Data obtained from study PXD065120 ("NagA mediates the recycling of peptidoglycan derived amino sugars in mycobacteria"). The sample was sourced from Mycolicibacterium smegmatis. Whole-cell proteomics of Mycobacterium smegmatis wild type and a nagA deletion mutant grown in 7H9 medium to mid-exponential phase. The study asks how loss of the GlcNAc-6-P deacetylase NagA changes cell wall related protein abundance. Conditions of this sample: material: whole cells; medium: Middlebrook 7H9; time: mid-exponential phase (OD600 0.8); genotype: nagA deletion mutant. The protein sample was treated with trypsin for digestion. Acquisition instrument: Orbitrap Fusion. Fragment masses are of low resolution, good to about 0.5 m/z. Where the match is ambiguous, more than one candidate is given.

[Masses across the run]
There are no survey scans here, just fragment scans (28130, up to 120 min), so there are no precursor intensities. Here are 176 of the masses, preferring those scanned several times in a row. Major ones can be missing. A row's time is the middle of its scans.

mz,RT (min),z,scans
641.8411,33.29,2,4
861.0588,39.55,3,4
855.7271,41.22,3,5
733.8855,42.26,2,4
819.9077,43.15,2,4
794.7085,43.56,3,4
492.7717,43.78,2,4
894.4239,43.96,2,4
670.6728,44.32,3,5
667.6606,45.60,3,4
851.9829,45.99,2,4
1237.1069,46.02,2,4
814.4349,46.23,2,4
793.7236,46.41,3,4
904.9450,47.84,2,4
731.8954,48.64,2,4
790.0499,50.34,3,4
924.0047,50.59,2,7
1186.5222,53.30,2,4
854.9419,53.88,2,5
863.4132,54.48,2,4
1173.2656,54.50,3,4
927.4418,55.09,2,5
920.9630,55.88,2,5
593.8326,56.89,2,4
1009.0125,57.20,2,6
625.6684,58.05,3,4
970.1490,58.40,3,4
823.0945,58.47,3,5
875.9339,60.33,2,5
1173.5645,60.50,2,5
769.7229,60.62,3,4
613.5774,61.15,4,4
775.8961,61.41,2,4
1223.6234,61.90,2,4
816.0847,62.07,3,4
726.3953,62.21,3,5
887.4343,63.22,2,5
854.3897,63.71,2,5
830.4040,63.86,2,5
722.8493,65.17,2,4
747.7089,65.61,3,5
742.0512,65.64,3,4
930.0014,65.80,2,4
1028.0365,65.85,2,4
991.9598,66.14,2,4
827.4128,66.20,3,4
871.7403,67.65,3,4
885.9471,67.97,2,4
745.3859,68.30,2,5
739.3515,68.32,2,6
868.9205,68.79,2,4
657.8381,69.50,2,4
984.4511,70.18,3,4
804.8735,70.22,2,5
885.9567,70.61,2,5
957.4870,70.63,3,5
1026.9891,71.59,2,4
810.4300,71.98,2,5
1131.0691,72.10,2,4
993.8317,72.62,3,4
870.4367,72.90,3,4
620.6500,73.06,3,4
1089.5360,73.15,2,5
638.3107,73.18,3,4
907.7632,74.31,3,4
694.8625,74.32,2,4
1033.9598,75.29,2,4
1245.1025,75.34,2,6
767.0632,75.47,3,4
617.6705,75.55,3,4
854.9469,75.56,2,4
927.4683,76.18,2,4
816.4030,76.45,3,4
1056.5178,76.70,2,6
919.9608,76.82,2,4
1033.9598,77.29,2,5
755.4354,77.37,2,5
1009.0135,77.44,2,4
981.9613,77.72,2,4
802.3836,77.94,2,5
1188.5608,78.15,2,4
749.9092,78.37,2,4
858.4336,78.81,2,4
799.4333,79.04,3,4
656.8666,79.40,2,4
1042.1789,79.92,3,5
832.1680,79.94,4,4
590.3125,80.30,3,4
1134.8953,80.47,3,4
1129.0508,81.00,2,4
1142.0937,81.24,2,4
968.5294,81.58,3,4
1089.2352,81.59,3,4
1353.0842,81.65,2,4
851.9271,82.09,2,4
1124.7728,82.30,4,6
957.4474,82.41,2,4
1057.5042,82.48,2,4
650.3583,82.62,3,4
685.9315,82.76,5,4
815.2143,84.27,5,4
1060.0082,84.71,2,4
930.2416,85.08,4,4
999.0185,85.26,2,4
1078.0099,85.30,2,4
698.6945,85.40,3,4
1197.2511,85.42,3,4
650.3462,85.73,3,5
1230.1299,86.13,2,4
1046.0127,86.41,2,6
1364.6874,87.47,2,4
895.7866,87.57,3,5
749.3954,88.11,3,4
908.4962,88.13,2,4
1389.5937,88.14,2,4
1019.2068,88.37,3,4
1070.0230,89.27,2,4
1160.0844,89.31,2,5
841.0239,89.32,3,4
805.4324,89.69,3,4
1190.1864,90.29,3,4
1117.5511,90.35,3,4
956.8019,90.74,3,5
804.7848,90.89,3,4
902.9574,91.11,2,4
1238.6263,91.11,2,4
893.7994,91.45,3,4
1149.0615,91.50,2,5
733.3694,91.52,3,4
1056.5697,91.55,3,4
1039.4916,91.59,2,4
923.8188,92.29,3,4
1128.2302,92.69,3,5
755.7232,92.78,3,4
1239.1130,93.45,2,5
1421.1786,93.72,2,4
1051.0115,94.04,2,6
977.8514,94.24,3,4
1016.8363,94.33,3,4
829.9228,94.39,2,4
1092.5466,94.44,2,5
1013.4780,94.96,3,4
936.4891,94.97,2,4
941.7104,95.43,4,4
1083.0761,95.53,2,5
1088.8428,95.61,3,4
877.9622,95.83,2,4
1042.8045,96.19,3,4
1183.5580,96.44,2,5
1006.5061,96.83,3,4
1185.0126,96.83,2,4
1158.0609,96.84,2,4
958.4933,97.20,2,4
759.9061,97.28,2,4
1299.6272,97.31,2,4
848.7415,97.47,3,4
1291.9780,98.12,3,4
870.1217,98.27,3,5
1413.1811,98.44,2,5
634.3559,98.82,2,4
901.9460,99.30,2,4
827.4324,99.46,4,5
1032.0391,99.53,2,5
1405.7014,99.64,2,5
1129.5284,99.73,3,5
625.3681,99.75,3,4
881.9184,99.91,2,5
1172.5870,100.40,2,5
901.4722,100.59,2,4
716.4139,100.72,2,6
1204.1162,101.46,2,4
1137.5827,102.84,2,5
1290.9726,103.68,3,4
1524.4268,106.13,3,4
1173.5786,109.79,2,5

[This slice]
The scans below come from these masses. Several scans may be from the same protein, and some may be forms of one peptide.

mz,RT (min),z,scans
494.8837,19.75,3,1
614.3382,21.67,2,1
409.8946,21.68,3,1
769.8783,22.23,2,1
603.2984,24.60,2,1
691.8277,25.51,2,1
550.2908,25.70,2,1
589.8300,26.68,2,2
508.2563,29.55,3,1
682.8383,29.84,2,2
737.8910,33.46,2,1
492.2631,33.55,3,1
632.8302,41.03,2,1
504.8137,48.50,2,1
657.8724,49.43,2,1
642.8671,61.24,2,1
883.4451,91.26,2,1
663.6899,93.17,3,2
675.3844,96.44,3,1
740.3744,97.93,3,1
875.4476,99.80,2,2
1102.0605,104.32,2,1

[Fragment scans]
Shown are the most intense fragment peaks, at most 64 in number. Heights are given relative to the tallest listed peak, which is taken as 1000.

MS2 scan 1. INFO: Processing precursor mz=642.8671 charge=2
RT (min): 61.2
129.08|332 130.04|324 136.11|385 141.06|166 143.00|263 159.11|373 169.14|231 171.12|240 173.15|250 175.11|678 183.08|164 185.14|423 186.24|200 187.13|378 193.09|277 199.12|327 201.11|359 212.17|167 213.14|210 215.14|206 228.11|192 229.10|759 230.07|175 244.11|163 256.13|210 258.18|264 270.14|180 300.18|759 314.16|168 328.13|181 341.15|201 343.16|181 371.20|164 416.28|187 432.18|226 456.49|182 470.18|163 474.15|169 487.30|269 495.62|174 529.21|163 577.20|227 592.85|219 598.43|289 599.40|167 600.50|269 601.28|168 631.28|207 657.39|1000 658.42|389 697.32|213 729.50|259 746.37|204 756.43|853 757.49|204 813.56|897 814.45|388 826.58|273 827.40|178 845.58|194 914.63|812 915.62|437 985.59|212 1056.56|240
Fragment ions: 175.11: y1, 201.11: a2, 229.10: b2, 270.14: y2-H2O, 300.18: b3, 343.16: a4, 371.20: b4, 416.28: y3, 487.30: y4, 529.21: b6, 600.50: y5, 657.39: y6, 658.42: y6 13C, 756.43: y7, 757.49: y7 13C, 813.56: y8, 814.45: y8 13C, 914.63: y9, 915.62: y9 13C, 985.59: y10, 1056.56: y11
Shortlist: {"IDAATGVGLAQLR": 0.99}
Source protein: GTPase HflX (hflX, A0QVY1)

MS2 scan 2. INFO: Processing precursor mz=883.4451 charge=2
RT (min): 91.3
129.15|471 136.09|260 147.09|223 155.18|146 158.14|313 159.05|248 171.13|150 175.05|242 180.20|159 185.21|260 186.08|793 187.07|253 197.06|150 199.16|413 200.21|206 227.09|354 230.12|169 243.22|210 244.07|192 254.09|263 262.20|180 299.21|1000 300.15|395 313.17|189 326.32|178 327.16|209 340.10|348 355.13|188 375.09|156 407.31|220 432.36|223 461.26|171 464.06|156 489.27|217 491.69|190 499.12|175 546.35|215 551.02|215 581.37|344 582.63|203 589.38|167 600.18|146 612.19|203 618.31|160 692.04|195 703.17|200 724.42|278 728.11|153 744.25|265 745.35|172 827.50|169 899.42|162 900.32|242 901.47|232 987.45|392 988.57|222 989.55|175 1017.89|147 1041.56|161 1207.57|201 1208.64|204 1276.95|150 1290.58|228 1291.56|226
Fragment ions: 129.15: y1-H2O, 136.09: Y immonium, 147.09: y1, 158.14: a2, 186.08: b2, 243.22: y2-NH3, 299.21: b3, 407.31: y3, 581.37: y5, 744.25: y6, 900.32: y8, 987.45: y9, 988.57: y9 13C, 1207.57: y11
Shortlist: {"NALIM(+15.99)GYSGVYSSFLK": 0.99}
Source protein: 4-hydroxy-2-oxovalerate aldolase 2 (bphI-2, A0R4S6)

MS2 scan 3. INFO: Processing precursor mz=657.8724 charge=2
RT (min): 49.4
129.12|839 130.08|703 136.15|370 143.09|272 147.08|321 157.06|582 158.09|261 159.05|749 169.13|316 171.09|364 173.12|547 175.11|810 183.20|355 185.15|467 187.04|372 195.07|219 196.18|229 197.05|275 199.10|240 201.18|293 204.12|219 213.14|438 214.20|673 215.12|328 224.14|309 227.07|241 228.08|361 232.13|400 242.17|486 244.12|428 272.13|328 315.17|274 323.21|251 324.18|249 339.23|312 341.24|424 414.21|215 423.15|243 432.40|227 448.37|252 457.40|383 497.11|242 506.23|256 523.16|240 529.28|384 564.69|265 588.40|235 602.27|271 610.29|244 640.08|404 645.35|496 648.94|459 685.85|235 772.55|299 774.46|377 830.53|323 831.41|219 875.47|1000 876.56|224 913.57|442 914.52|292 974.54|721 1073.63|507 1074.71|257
Fragment ions: 175.11: y1, 214.20: a2, 224.14: b2-H2O, 242.17: b2, 315.17: y3-H2O, 323.21: b3-H2O, 341.24: b3, 423.15: b4-NH3, 588.40: y6, 645.35: y7, 648.94: parent-H2O(2+), 774.46: y8, 875.47: y9, 876.56: y9 13C, 974.54: y10, 1073.63: y11, 1074.71: y11 13C
Shortlist: {"QLVVTEGALAGTR": 0.99}
Source protein: FHA domain-containing protein FhaB (fhaB, A0QNG6)

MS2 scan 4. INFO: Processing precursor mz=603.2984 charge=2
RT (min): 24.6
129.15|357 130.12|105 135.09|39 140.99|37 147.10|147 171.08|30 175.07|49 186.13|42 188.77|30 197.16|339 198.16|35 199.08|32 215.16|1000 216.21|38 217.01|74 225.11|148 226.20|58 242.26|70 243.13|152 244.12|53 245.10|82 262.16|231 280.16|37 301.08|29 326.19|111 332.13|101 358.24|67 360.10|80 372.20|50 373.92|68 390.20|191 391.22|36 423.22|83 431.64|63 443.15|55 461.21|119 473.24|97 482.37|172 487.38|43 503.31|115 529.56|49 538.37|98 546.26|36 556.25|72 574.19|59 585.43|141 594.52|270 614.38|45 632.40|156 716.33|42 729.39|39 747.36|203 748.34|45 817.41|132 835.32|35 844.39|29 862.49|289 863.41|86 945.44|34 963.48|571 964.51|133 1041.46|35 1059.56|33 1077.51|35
Fragment ions: 129.15: y1-H2O, 147.10: y1, 215.16: a2, 225.11: b2-H2O, 243.13: b2, 245.10: y2-NH3, 262.16: y2, 326.19: b3-H2O, 372.20: y3-H2O, 390.20: y3, 391.22: y3 13C, 482.37: y8(2+), 503.31: y4, 546.26: a5, 556.25: b5-H2O, 574.19: b5, 594.52: parent-H2O(2+), 614.38: y5-H2O, 632.40: y5, 729.39: y6-H2O, 747.36: y6, 748.34: y6 13C, 844.39: y7-H2O, 862.49: y7, 863.41: y7 13C, 945.44: y8-H2O, 963.48: y8, 964.51: y8 13C, 1041.46: b9-H2O
Shortlist: {"ELTDDELKDK": 0.99}
Source protein: Large ribosomal subunit protein uL29 (rpmC, A0QSD9)

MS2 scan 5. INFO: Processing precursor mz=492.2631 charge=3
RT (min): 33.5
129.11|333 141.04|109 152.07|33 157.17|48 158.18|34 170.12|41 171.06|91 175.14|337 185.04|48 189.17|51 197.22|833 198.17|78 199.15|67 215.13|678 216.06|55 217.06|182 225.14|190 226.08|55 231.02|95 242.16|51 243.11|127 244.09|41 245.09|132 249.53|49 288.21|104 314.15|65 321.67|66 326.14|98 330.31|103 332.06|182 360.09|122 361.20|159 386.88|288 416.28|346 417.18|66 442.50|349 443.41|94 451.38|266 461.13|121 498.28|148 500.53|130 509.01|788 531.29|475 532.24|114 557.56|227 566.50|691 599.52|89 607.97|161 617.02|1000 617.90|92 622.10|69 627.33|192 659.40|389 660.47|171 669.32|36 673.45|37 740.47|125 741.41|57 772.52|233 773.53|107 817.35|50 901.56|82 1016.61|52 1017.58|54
Relative to scan 4, the neutral mass is about 269.19 Da heavier. Recurring here: scan 4's b2. Moved by the same mass: scan 4's y1 to 416.28 (y3 here), y2 to 531.29 (y4 here), y3 to 659.40 (y5 here), y4 to 772.52 (y6 here), y5 to 901.56 (y7 here).
Fragment ions: 157.17: y1-H2O, 175.14: y1, 215.13: a2, 225.14: b2-H2O, 243.11: b2, 288.21: y2, 326.14: b3-H2O, 330.31: y5(2+), 386.88: y6(2+), 416.28: y3, 417.18: y3 13C, 451.38: y7(2+), 509.01: y8(2+), 531.29: y4, 532.24: y4 13C, 566.50: y9(2+), 607.97: y10-H2O(2+), 617.02: y10(2+), 659.40: y5, 660.47: y5 13C, 673.45: y11(2+), 772.52: y6, 773.53: y6 13C, 901.56: y7, 1016.61: y8
Shortlist: {"ELTDDELKDKLR": 0.99}
Source protein: Large ribosomal subunit protein uL29 (rpmC, A0QSD9)

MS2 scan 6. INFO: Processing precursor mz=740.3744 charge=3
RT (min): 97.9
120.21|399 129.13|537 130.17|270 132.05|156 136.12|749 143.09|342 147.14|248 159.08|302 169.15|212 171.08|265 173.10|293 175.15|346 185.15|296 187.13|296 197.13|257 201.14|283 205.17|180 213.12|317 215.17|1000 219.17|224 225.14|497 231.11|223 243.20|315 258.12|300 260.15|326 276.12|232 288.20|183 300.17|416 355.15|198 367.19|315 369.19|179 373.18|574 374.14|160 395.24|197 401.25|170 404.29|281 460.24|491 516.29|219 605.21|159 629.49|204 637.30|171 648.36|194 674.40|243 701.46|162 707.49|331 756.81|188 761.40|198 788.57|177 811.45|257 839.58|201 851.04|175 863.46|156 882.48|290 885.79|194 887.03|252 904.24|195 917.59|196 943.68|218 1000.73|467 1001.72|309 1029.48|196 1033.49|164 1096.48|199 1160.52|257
Fragment ions: 120.21: F immonium, 129.13: y1-H2O, 147.14: y1, 187.13: y3(2+), 215.17: a2, 225.14: b2-H2O, 243.20: b2, 258.12: y2-H2O, 276.12: y2, 300.17: b3, 373.18: y3, 374.14: y3 13C, 395.24: b4-H2O, 460.24: y4, 637.30: y11(2+), 674.40: y6, 811.45: y7, 839.58: y15(2+), 882.48: y8, 904.24: y16(2+), 1029.48: y9, 1160.52: y10
Shortlist: {"ELGLETVGFLMM(+15.99)AHTISPEK": 0.90, "ELGLETVGFLM(+15.99)MAHTISPEK": 0.10}
Source protein: 4-hydroxy-2-oxovalerate aldolase 2 (bphI-2, A0R4S6)

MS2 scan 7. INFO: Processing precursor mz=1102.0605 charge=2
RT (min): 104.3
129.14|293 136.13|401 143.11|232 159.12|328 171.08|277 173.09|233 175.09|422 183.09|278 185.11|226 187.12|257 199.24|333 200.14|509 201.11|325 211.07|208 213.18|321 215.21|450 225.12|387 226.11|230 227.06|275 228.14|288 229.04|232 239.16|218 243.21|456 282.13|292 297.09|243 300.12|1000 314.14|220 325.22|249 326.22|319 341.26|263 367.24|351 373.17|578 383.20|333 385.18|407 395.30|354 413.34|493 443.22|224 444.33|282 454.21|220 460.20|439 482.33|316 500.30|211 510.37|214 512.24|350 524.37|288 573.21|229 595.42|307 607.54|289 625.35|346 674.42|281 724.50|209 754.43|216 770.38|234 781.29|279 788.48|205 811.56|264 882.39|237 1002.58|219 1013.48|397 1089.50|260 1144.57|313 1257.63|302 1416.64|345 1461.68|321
Relative to scan 6, this peptide measures about 15.99 Da lighter. Shared peaks include that scan's b2, b3, y3, y4, y6, y7 and y8. Moved by the same mass: scan 6's y9 to 1013.48, y10 to 1144.57.
Fragment ions: 129.14: y1-H2O, 215.21: a2, 225.12: b2-H2O, 243.21: b2, 282.13: b3-H2O, 300.12: b3, 373.17: y3, 385.18: a4, 395.30: b4-H2O, 413.34: b4, 443.22: y4-NH3, 460.20: y4, 524.37: b5-H2O, 573.21: y5, 625.35: b6-H2O, 674.42: y6, 724.50: b7-H2O, 781.29: b8-H2O, 811.56: y7, 882.39: y8, 1013.48: y9, 1144.57: y10, 1257.63: y11, 1461.68: y13
Shortlist: {"ELGLETVGFLMMAHTISPEK": 0.99}
Source protein: 4-hydroxy-2-oxovalerate aldolase 2 (bphI-2, A0R4S6)

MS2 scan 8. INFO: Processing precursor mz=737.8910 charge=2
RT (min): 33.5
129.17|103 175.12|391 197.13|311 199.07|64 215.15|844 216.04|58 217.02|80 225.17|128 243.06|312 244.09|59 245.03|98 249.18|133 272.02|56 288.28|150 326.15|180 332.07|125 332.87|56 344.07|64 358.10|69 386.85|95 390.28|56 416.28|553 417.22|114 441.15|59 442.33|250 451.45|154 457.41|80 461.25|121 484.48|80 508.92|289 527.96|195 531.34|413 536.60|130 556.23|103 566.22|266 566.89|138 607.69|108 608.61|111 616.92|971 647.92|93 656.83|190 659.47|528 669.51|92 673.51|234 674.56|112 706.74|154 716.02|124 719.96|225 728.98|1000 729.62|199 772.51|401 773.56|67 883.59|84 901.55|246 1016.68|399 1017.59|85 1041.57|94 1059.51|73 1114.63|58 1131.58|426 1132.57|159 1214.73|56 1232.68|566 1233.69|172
Same neutral mass as scan 5, in a different charge state and at about the same time. Recurring here: scan 5's y6(2+), y7, y7(2+), y8, y8(2+), y9(2+), y10(2+) and y11(2+).
Fragment ions: 175.12: y1, 215.15: a2, 225.17: b2-H2O, 243.06: b2, 288.28: y2, 326.15: b3-H2O, 344.07: b3, 386.85: y6(2+), 416.28: y3, 417.22: y3 13C, 441.15: b4-H2O, 451.45: y7(2+), 508.92: y8(2+), 531.34: y4, 556.23: b5-H2O, 566.22: y9(2+), 616.92: y10(2+), 659.47: y5, 673.51: y11(2+), 728.98: parent-H2O(2+), 772.51: y6, 773.56: y6 13C, 883.59: y7-H2O, 901.55: y7, 1016.68: y8, 1017.59: y8 13C, 1041.57: b9-H2O, 1059.51: b9, 1114.63: y9-NH3, 1131.58: y9, 1132.57: y9 13C, 1214.73: y10-H2O, 1232.68: y10, 1233.69: y10 13C
Shortlist: {"ELTDDELKDKLR": 0.99}
Source protein: Large ribosomal subunit protein uL29 (rpmC, A0QSD9)

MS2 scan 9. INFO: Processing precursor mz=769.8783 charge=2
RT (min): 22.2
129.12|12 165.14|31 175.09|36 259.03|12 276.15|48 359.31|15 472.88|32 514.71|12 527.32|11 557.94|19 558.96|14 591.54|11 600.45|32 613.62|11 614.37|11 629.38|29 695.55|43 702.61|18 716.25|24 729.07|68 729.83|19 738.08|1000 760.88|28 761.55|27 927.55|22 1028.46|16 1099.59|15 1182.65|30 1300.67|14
Fragment ions: 175.09: y1, 276.15: b2, 472.88: y8(2+), 629.38: y5-NH3, 760.88: parent-H2O(2+), 927.55: y8-NH3
Shortlist: {"FQM(+15.99)ATGQLSNNRR": 0.90}
Source protein: Large ribosomal subunit protein uL29 (rpmC, A0QSD9)

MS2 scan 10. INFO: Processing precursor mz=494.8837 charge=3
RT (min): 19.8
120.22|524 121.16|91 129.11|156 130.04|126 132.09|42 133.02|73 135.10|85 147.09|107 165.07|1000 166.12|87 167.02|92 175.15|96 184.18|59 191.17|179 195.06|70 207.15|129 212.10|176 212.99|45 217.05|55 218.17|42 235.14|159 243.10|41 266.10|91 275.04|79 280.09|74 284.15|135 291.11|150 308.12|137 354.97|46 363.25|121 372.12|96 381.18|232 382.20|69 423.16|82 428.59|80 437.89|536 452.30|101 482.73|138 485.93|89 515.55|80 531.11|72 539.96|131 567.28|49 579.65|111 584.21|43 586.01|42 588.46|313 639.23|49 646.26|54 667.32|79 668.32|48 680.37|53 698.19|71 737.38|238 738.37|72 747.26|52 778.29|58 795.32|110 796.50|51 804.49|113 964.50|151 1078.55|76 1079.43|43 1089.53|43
Fragment ions: 120.22: F immonium, 129.11: y1-H2O, 147.09: y1, 191.17: y3(2+), 266.10: y2-H2O, 280.09: a2, 284.15: y2, 308.12: b2, 363.25: y3-H2O, 381.18: y3, 382.20: y3 13C, 482.73: y8(2+), 539.96: y9(2+), 588.46: y10(2+), 646.26: y5, 747.26: y6, 804.49: y7, 964.50: y8, 1078.55: y9, 1079.43: y9 13C
Shortlist: {"FC(+57.02)PNC(+57.02)GTHQPHK": 0.99}
Source protein: Large ribosomal subunit protein bL33A (rpmG1, A0QS39)

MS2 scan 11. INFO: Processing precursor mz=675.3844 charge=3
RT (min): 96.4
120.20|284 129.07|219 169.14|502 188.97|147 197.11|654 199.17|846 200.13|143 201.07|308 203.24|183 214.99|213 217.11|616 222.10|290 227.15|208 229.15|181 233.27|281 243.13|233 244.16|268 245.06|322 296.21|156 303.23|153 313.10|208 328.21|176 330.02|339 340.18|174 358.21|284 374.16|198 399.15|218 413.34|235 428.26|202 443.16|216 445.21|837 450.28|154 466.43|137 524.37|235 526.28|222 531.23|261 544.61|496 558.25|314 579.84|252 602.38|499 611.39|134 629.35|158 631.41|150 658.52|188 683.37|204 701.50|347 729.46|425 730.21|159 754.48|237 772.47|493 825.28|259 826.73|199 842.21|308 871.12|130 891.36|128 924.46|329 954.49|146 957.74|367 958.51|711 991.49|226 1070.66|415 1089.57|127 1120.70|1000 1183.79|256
Fragment ions: 199.17: a2, 227.15: b2, 303.23: y2, 330.02: y5(2+), 658.52: y5, 729.46: y6, 842.21: y14(2+) or y7, 871.12: y15(2+), 954.49: b9, 957.74: y8, 1070.66: y9, 1183.79: y10
Shortlist: {"LIGGQEDQLIDIALEIKR": 0.99}
Source protein: 4-hydroxy-2-oxovalerate aldolase 2 (bphI-2, A0R4S6)

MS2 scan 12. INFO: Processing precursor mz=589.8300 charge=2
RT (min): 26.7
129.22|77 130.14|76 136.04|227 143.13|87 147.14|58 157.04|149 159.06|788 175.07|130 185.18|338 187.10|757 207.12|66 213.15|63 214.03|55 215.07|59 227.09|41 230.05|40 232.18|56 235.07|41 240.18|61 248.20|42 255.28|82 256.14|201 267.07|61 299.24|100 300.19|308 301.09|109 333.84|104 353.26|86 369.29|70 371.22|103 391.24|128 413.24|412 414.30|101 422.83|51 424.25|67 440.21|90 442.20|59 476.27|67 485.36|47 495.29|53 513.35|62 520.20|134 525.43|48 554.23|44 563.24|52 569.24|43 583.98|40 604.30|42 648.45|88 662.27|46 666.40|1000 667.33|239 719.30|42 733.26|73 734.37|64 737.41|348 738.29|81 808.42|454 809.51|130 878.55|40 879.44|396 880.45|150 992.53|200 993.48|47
Fragment ions: 147.14: y1, 159.06: a2, 187.10: b2, 300.19: b3, 333.84: y6(2+), 353.26: b4-H2O, 369.29: y7(2+), 371.22: b4, 413.24: y3, 424.25: b5-H2O, 440.21: y9(2+), 442.20: b5, 485.36: a6, 513.35: b6, 569.24: y5, 666.40: y6, 719.30: y7-H2O, 737.41: y7, 738.29: y7 13C, 808.42: y8, 809.51: y8 13C, 879.44: y9, 880.45: y9 13C, 992.53: y10, 993.48: y10 13C
Shortlist: {"SVLAAAPGVHEK": 0.99}
Source protein: Inositol-1-monophosphatase ImpA (impA, A0QX86)

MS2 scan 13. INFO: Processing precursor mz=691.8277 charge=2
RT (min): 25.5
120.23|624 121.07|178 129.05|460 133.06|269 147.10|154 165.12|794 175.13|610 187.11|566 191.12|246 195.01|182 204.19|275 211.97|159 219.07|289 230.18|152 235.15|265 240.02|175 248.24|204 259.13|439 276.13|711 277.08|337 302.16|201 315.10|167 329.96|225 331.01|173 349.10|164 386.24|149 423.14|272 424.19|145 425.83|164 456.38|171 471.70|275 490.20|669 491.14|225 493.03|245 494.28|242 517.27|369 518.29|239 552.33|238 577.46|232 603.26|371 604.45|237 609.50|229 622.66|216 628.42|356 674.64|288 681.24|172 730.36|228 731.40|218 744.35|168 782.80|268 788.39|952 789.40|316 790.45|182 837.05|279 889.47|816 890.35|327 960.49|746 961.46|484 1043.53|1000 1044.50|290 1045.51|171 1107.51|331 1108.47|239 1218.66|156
Fragment ions: 175.13: y1, 248.24: a2, 259.13: b2-NH3, 276.13: b2, 423.14: b3, 490.20: y4, 491.14: y4 13C, 603.26: y5, 731.40: y6, 788.39: y7, 789.40: y7 13C, 889.47: y8, 890.35: y8 13C, 960.49: y9, 961.46: y9 13C, 1107.51: y10, 1108.47: y10 13C
Shortlist: {"FQM(+15.99)ATGQLSNNR": 0.99}
Source protein: Large ribosomal subunit protein uL29 (rpmC, A0QSD9)

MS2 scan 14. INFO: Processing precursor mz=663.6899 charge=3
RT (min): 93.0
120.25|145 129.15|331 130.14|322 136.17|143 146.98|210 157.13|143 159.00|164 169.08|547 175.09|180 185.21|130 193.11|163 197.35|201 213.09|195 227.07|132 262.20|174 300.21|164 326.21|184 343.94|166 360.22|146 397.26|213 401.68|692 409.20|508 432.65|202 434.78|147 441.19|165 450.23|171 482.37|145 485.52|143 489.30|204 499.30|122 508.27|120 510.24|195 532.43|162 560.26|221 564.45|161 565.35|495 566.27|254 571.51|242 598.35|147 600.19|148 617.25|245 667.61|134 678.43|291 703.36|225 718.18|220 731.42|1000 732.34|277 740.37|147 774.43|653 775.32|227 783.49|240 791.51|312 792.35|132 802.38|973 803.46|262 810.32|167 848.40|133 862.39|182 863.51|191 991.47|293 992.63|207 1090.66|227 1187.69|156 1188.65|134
Fragment ions: 120.25: F immonium, 129.15: a1, 146.98: y1, 262.20: y2, 401.68: b9(2+), 409.20: y3, 450.23: b10(2+), 489.30: b5, 508.27: y4, 560.26: b6, 564.45: b12(2+), 565.35: y5, 600.19: b13(2+) or b7-NH3, 617.25: b7, 678.43: y6, 731.42: b8, 732.34: b8 13C, 774.43: y7-NH3 or a9, 791.51: y7, 792.35: y7 13C, 802.38: b9, 803.46: b9 13C, 862.39: y8, 991.47: y9, 992.63: y9 13C, 1090.66: y10, 1187.69: y11, 1188.65: y11 13C
Shortlist: {"RFGAGAGNAPVEALIGVFDK": 0.99}
Source protein: 4-hydroxy-2-oxovalerate aldolase 2 (bphI-2, A0R4S6)

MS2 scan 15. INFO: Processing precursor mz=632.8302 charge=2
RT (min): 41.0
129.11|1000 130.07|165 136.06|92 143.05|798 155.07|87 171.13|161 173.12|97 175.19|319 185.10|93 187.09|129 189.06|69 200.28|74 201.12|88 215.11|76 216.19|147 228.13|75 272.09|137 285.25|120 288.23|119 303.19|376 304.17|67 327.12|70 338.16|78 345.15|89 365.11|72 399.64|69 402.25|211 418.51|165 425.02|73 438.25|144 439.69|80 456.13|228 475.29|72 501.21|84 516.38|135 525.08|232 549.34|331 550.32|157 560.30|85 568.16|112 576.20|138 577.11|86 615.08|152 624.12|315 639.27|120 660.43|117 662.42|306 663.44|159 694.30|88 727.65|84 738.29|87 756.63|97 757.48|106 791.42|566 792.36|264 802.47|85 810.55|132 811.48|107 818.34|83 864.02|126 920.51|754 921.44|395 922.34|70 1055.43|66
Fragment ions: 175.19: y1, 189.06: a2, 288.23: y2, 327.12: b3-H2O, 345.15: b3, 402.25: y3, 456.13: b4-H2O, 525.08: y8(2+), 549.34: y4, 550.32: y4 13C, 624.12: parent-H2O(2+), 662.42: y5, 663.44: y5 13C, 791.42: y6, 792.36: y6 13C, 920.51: y7, 921.44: y7 13C
Shortlist: {"ESKEELFNLR": 0.99}
Source protein: Large ribosomal subunit protein uL29 (rpmC, A0QSD9)

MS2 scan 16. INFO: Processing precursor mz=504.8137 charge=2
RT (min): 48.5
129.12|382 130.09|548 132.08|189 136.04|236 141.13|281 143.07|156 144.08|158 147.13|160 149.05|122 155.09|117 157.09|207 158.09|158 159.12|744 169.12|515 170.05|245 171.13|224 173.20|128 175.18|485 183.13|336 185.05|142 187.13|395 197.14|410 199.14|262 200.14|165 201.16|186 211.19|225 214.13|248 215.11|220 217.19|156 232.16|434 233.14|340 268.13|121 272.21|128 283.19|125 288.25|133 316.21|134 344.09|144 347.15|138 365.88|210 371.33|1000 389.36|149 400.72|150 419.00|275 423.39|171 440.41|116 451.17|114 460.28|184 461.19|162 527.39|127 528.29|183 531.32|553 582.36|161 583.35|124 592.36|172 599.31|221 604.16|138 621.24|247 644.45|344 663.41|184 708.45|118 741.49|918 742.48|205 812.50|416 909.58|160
Fragment ions: 157.09: y1-H2O, 169.12: a2, 175.18: y1, 197.14: b2, 268.13: b3, 288.25: y2, 347.15: b4-H2O, 371.33: y7(2+), 389.36: y3, 460.28: y4, 531.32: y5, 644.45: y6, 741.49: y7, 742.48: y7 13C, 812.50: y8, 909.58: y9
Shortlist: {"VPAPLAATLR": 0.99}
Source protein: GTPase HflX (hflX, A0QVY1)

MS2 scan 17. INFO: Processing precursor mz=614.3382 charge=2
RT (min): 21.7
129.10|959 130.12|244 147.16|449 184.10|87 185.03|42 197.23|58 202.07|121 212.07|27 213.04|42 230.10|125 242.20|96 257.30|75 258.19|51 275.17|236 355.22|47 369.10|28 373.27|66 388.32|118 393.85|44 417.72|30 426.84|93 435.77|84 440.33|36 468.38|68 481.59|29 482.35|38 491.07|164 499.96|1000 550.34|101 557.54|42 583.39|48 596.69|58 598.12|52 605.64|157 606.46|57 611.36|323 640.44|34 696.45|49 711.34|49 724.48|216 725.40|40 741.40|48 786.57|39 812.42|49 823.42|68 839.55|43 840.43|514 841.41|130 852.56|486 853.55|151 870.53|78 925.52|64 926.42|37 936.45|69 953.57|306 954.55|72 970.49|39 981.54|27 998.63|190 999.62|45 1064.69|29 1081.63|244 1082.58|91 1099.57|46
Fragment ions: 129.10: y1-H2O, 147.16: y1, 202.07: a2, 212.07: b2-H2O, 213.04: b2-NH3, 230.10: b2, 257.30: y2-H2O, 275.17: y2, 388.32: y3, 393.85: y6(2+), 491.07: y8-H2O(2+), 499.96: y8(2+), 557.54: y9(2+), 605.64: parent-H2O(2+), 711.34: b6, 786.57: y6, 812.42: a7, 823.42: b7-NH3, 840.43: b7, 841.41: b7 13C, 925.52: a8, 936.45: b8-NH3, 953.57: b8, 954.55: b8 13C, 981.54: y8-NH3, 998.63: y8, 999.62: y8 13C, 1064.69: b9-NH3, 1081.63: b9, 1082.58: b9 13C
Shortlist: {"NDPDRLEIKK": 0.99}
Source protein: Large ribosomal subunit protein bL33A (rpmG1, A0QS39)

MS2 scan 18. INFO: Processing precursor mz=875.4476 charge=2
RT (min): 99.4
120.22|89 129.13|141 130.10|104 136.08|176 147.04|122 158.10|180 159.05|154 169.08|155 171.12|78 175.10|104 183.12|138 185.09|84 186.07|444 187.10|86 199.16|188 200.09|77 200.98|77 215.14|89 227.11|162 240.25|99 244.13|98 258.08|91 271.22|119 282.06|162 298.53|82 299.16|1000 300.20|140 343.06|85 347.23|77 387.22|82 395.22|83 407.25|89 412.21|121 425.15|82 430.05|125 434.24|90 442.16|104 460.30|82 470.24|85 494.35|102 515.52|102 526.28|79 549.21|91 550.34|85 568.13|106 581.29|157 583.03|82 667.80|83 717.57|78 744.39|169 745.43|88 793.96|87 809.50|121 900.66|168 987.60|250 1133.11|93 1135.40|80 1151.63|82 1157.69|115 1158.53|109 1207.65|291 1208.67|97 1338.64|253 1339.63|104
Against scan 2, the neutral mass is about 16.00 Da lighter. The peaks in common include that scan's b2, b3, y1, y3, y5, y6, y9 and y11.
Fragment ions: 120.22: F immonium, 129.13: y1-H2O, 136.08: Y immonium, 147.04: y1, 158.10: a2, 169.08: b2-NH3, 186.07: b2, 271.22: a3, 282.06: b3-NH3, 299.16: b3, 395.22: b4-NH3, 407.25: y3, 412.21: b4, 494.35: y4, 526.28: b5-NH3, 581.29: y5, 717.57: y13-H2O(2+), 744.39: y6, 987.60: y9, 1151.63: b11-H2O, 1207.65: y11, 1208.67: y11 13C, 1338.64: y12, 1339.63: y12 13C
Shortlist: {"NALIMGYSGVYSSFLK": 0.99}
Source protein: 4-hydroxy-2-oxovalerate aldolase 2 (bphI-2, A0R4S6)

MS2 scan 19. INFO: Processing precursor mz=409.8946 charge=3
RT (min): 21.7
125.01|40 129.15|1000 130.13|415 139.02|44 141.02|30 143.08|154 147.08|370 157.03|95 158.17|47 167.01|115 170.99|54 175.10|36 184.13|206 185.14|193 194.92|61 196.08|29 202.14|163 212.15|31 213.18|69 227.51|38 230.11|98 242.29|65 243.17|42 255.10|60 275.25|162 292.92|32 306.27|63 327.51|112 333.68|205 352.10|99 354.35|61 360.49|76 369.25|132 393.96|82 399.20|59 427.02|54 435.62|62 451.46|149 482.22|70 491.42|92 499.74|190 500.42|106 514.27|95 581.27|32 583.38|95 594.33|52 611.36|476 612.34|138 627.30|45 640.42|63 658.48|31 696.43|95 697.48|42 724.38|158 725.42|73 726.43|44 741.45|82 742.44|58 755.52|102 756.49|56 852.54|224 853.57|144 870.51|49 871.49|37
The same neutral mass as scan 17, in a different charge state and at about the same time. Shared peaks include scan 17's b2, y1, y2, y6(2+) and y8(2+).
Fragment ions: 129.15: y1-H2O, 147.08: y1, 202.14: a2, 212.15: b2-H2O, 230.11: b2, 275.25: y2, 333.68: y8(3+), 393.96: y6(2+), 451.46: y7(2+), 499.74: y8(2+)
Shortlist: {"NDPDRLEIKK": 0.98}
Source protein: Large ribosomal subunit protein bL33A (rpmG1, A0QS39)

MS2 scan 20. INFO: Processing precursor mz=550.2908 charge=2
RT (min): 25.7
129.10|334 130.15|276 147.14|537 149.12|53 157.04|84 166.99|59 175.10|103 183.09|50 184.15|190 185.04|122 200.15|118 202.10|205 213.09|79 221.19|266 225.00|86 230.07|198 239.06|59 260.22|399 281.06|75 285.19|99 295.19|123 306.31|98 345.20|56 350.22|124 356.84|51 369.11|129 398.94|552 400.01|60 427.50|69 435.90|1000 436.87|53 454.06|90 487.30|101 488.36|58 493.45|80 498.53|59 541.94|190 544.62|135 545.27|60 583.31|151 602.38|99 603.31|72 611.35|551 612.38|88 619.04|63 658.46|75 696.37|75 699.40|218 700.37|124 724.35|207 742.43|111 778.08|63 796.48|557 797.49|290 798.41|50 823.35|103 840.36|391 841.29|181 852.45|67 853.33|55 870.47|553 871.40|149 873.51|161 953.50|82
Compared with scan 17, the neutral mass is about 128.09 Da lighter. The peaks in common include scan 17's b2, b7, b8 and y1. Moved by the same mass, divided by the ion's charge: that scan's y3 to 260.22 (y2 here), y6 to 658.46 (y5 here), y8 to 870.47 (y7 here), y8(2+) to 435.90 (y7(2+) here), y9(2+) to 493.45 (y8(2+) here).
Fragment ions: 129.10: y1-H2O, 147.14: y1, 202.10: a2, 213.09: b2-NH3, 230.07: b2, 260.22: y2, 435.90: y7(2+), 493.45: y8(2+), 658.46: y5, 823.35: b7-NH3, 840.36: b7, 841.29: b7 13C, 852.45: y7-H2O, 870.47: y7, 871.40: y7 13C, 953.50: b8
Shortlist: {"NDPDRLEIK": 0.99}
Source protein: Large ribosomal subunit protein bL33A (rpmG1, A0QS39)

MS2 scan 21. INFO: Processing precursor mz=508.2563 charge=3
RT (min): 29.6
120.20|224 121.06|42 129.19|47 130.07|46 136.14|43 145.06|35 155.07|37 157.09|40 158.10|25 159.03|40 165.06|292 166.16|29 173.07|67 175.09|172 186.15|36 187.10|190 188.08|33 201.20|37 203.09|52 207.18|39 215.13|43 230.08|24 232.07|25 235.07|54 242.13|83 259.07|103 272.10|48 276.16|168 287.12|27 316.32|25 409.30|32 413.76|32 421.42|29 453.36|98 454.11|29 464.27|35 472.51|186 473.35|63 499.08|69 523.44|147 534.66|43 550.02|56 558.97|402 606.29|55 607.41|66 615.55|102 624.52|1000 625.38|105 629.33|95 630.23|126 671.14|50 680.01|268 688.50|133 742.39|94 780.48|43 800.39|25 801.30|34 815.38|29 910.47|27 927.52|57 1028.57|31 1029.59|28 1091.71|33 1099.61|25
Compared with scan 9, the neutral mass is about 15.99 Da lighter. The peaks in common include scan 9's b2, y1 and y8(2+).
Fragment ions: 120.20: F immonium, 175.09: y1, 259.07: b2-NH3, 276.16: b2, 453.36: y12-H2O(3+), 472.51: y8(2+), 523.44: y9(2+), 558.97: y10(2+), 615.55: y11-H2O(2+), 624.52: y11(2+), 629.33: y5-NH3, 688.50: y12(2+), 742.39: y6-NH3
Shortlist: {"FQMATGQLSNNRR": 0.99}
Source protein: Large ribosomal subunit protein uL29 (rpmC, A0QSD9)

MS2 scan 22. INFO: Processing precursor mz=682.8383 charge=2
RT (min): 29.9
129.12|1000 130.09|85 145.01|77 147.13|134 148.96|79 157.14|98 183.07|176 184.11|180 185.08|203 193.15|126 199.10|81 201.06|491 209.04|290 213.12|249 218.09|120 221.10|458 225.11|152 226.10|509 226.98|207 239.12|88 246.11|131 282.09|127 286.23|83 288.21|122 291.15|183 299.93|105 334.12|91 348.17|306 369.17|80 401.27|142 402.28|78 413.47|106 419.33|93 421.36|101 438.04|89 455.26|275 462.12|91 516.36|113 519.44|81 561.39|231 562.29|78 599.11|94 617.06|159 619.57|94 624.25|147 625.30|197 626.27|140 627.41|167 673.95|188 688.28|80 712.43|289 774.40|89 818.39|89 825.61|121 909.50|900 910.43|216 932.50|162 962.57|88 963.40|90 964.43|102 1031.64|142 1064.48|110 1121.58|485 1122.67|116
Fragment ions: 129.12: y1-H2O, 147.13: y1, 226.10: b2-H2O, 291.15: y3, 348.17: y4, 455.26: y9(2+), 561.39: y11(2+), 624.25: y6, 625.30: y12(2+), 673.95: parent-H2O(2+), 909.50: y9, 910.43: y9 13C, 1121.58: y11, 1122.67: y11 13C
Shortlist: {"DKPDPSTYIGSGK": 0.99}
Source protein: GTPase HflX (hflX, A0QVY1)

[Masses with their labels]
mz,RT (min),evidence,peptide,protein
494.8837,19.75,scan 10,FC(+57.02)PNC(+57.02)GTHQPHK,rpmG1
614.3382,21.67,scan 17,NDPDRLEIKK,rpmG1
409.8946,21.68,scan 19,NDPDRLEIKK,rpmG1
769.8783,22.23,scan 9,FQM(+15.99)ATGQLSNNRR,rpmC
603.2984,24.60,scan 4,ELTDDELKDK,rpmC
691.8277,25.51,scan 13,FQM(+15.99)ATGQLSNNR,rpmC
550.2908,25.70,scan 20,NDPDRLEIK,rpmG1
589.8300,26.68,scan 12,SVLAAAPGVHEK,impA
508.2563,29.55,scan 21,FQMATGQLSNNRR,rpmC
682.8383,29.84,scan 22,DKPDPSTYIGSGK,hflX
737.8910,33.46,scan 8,ELTDDELKDKLR,rpmC
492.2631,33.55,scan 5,ELTDDELKDKLR,rpmC
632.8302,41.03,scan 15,ESKEELFNLR,rpmC
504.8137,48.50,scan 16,VPAPLAATLR,hflX
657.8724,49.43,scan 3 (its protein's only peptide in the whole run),QLVVTEGALAGTR,fhaB (rests on one peptide)
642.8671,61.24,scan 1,IDAATGVGLAQLR,hflX
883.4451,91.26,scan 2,NALIM(+15.99)GYSGVYSSFLK,bphI-2
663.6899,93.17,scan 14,RFGAGAGNAPVEALIGVFDK,bphI-2
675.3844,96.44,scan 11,LIGGQEDQLIDIALEIKR,bphI-2
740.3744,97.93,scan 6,ELGLETVGFLMM(+15.99)AHTISPEK (site uncertain),bphI-2
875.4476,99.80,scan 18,NALIMGYSGVYSSFLK,bphI-2
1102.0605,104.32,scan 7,ELGLETVGFLMMAHTISPEK,bphI-2

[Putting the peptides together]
- Scans 1, 16 and 22: 3 peptides of GTPase HflX (hflX, A0QVY1). These scans cover residues 90-102, 371-383 and 455-464 of its 470 residues.
- Scans 2, 6, 7, 11, 14 and 18: 4 peptides of 4-hydroxy-2-oxovalerate aldolase 2 (bphI-2, A0R4S6). These scans cover residues 134-153, 232-251, 284-299 and 324-341 of its 349 residues.
- Scans 4, 5, 8, 9, 13, 15 and 21: 5 peptides of Large ribosomal subunit protein uL29 (rpmC, A0QSD9). These scans cover residues 12-46 of its 77 residues.
- Scans 10, 17, 19 and 20: 3 peptides of Large ribosomal subunit protein bL33A (rpmG1, A0QS39). These scans cover residues 31-52 of its 55 residues.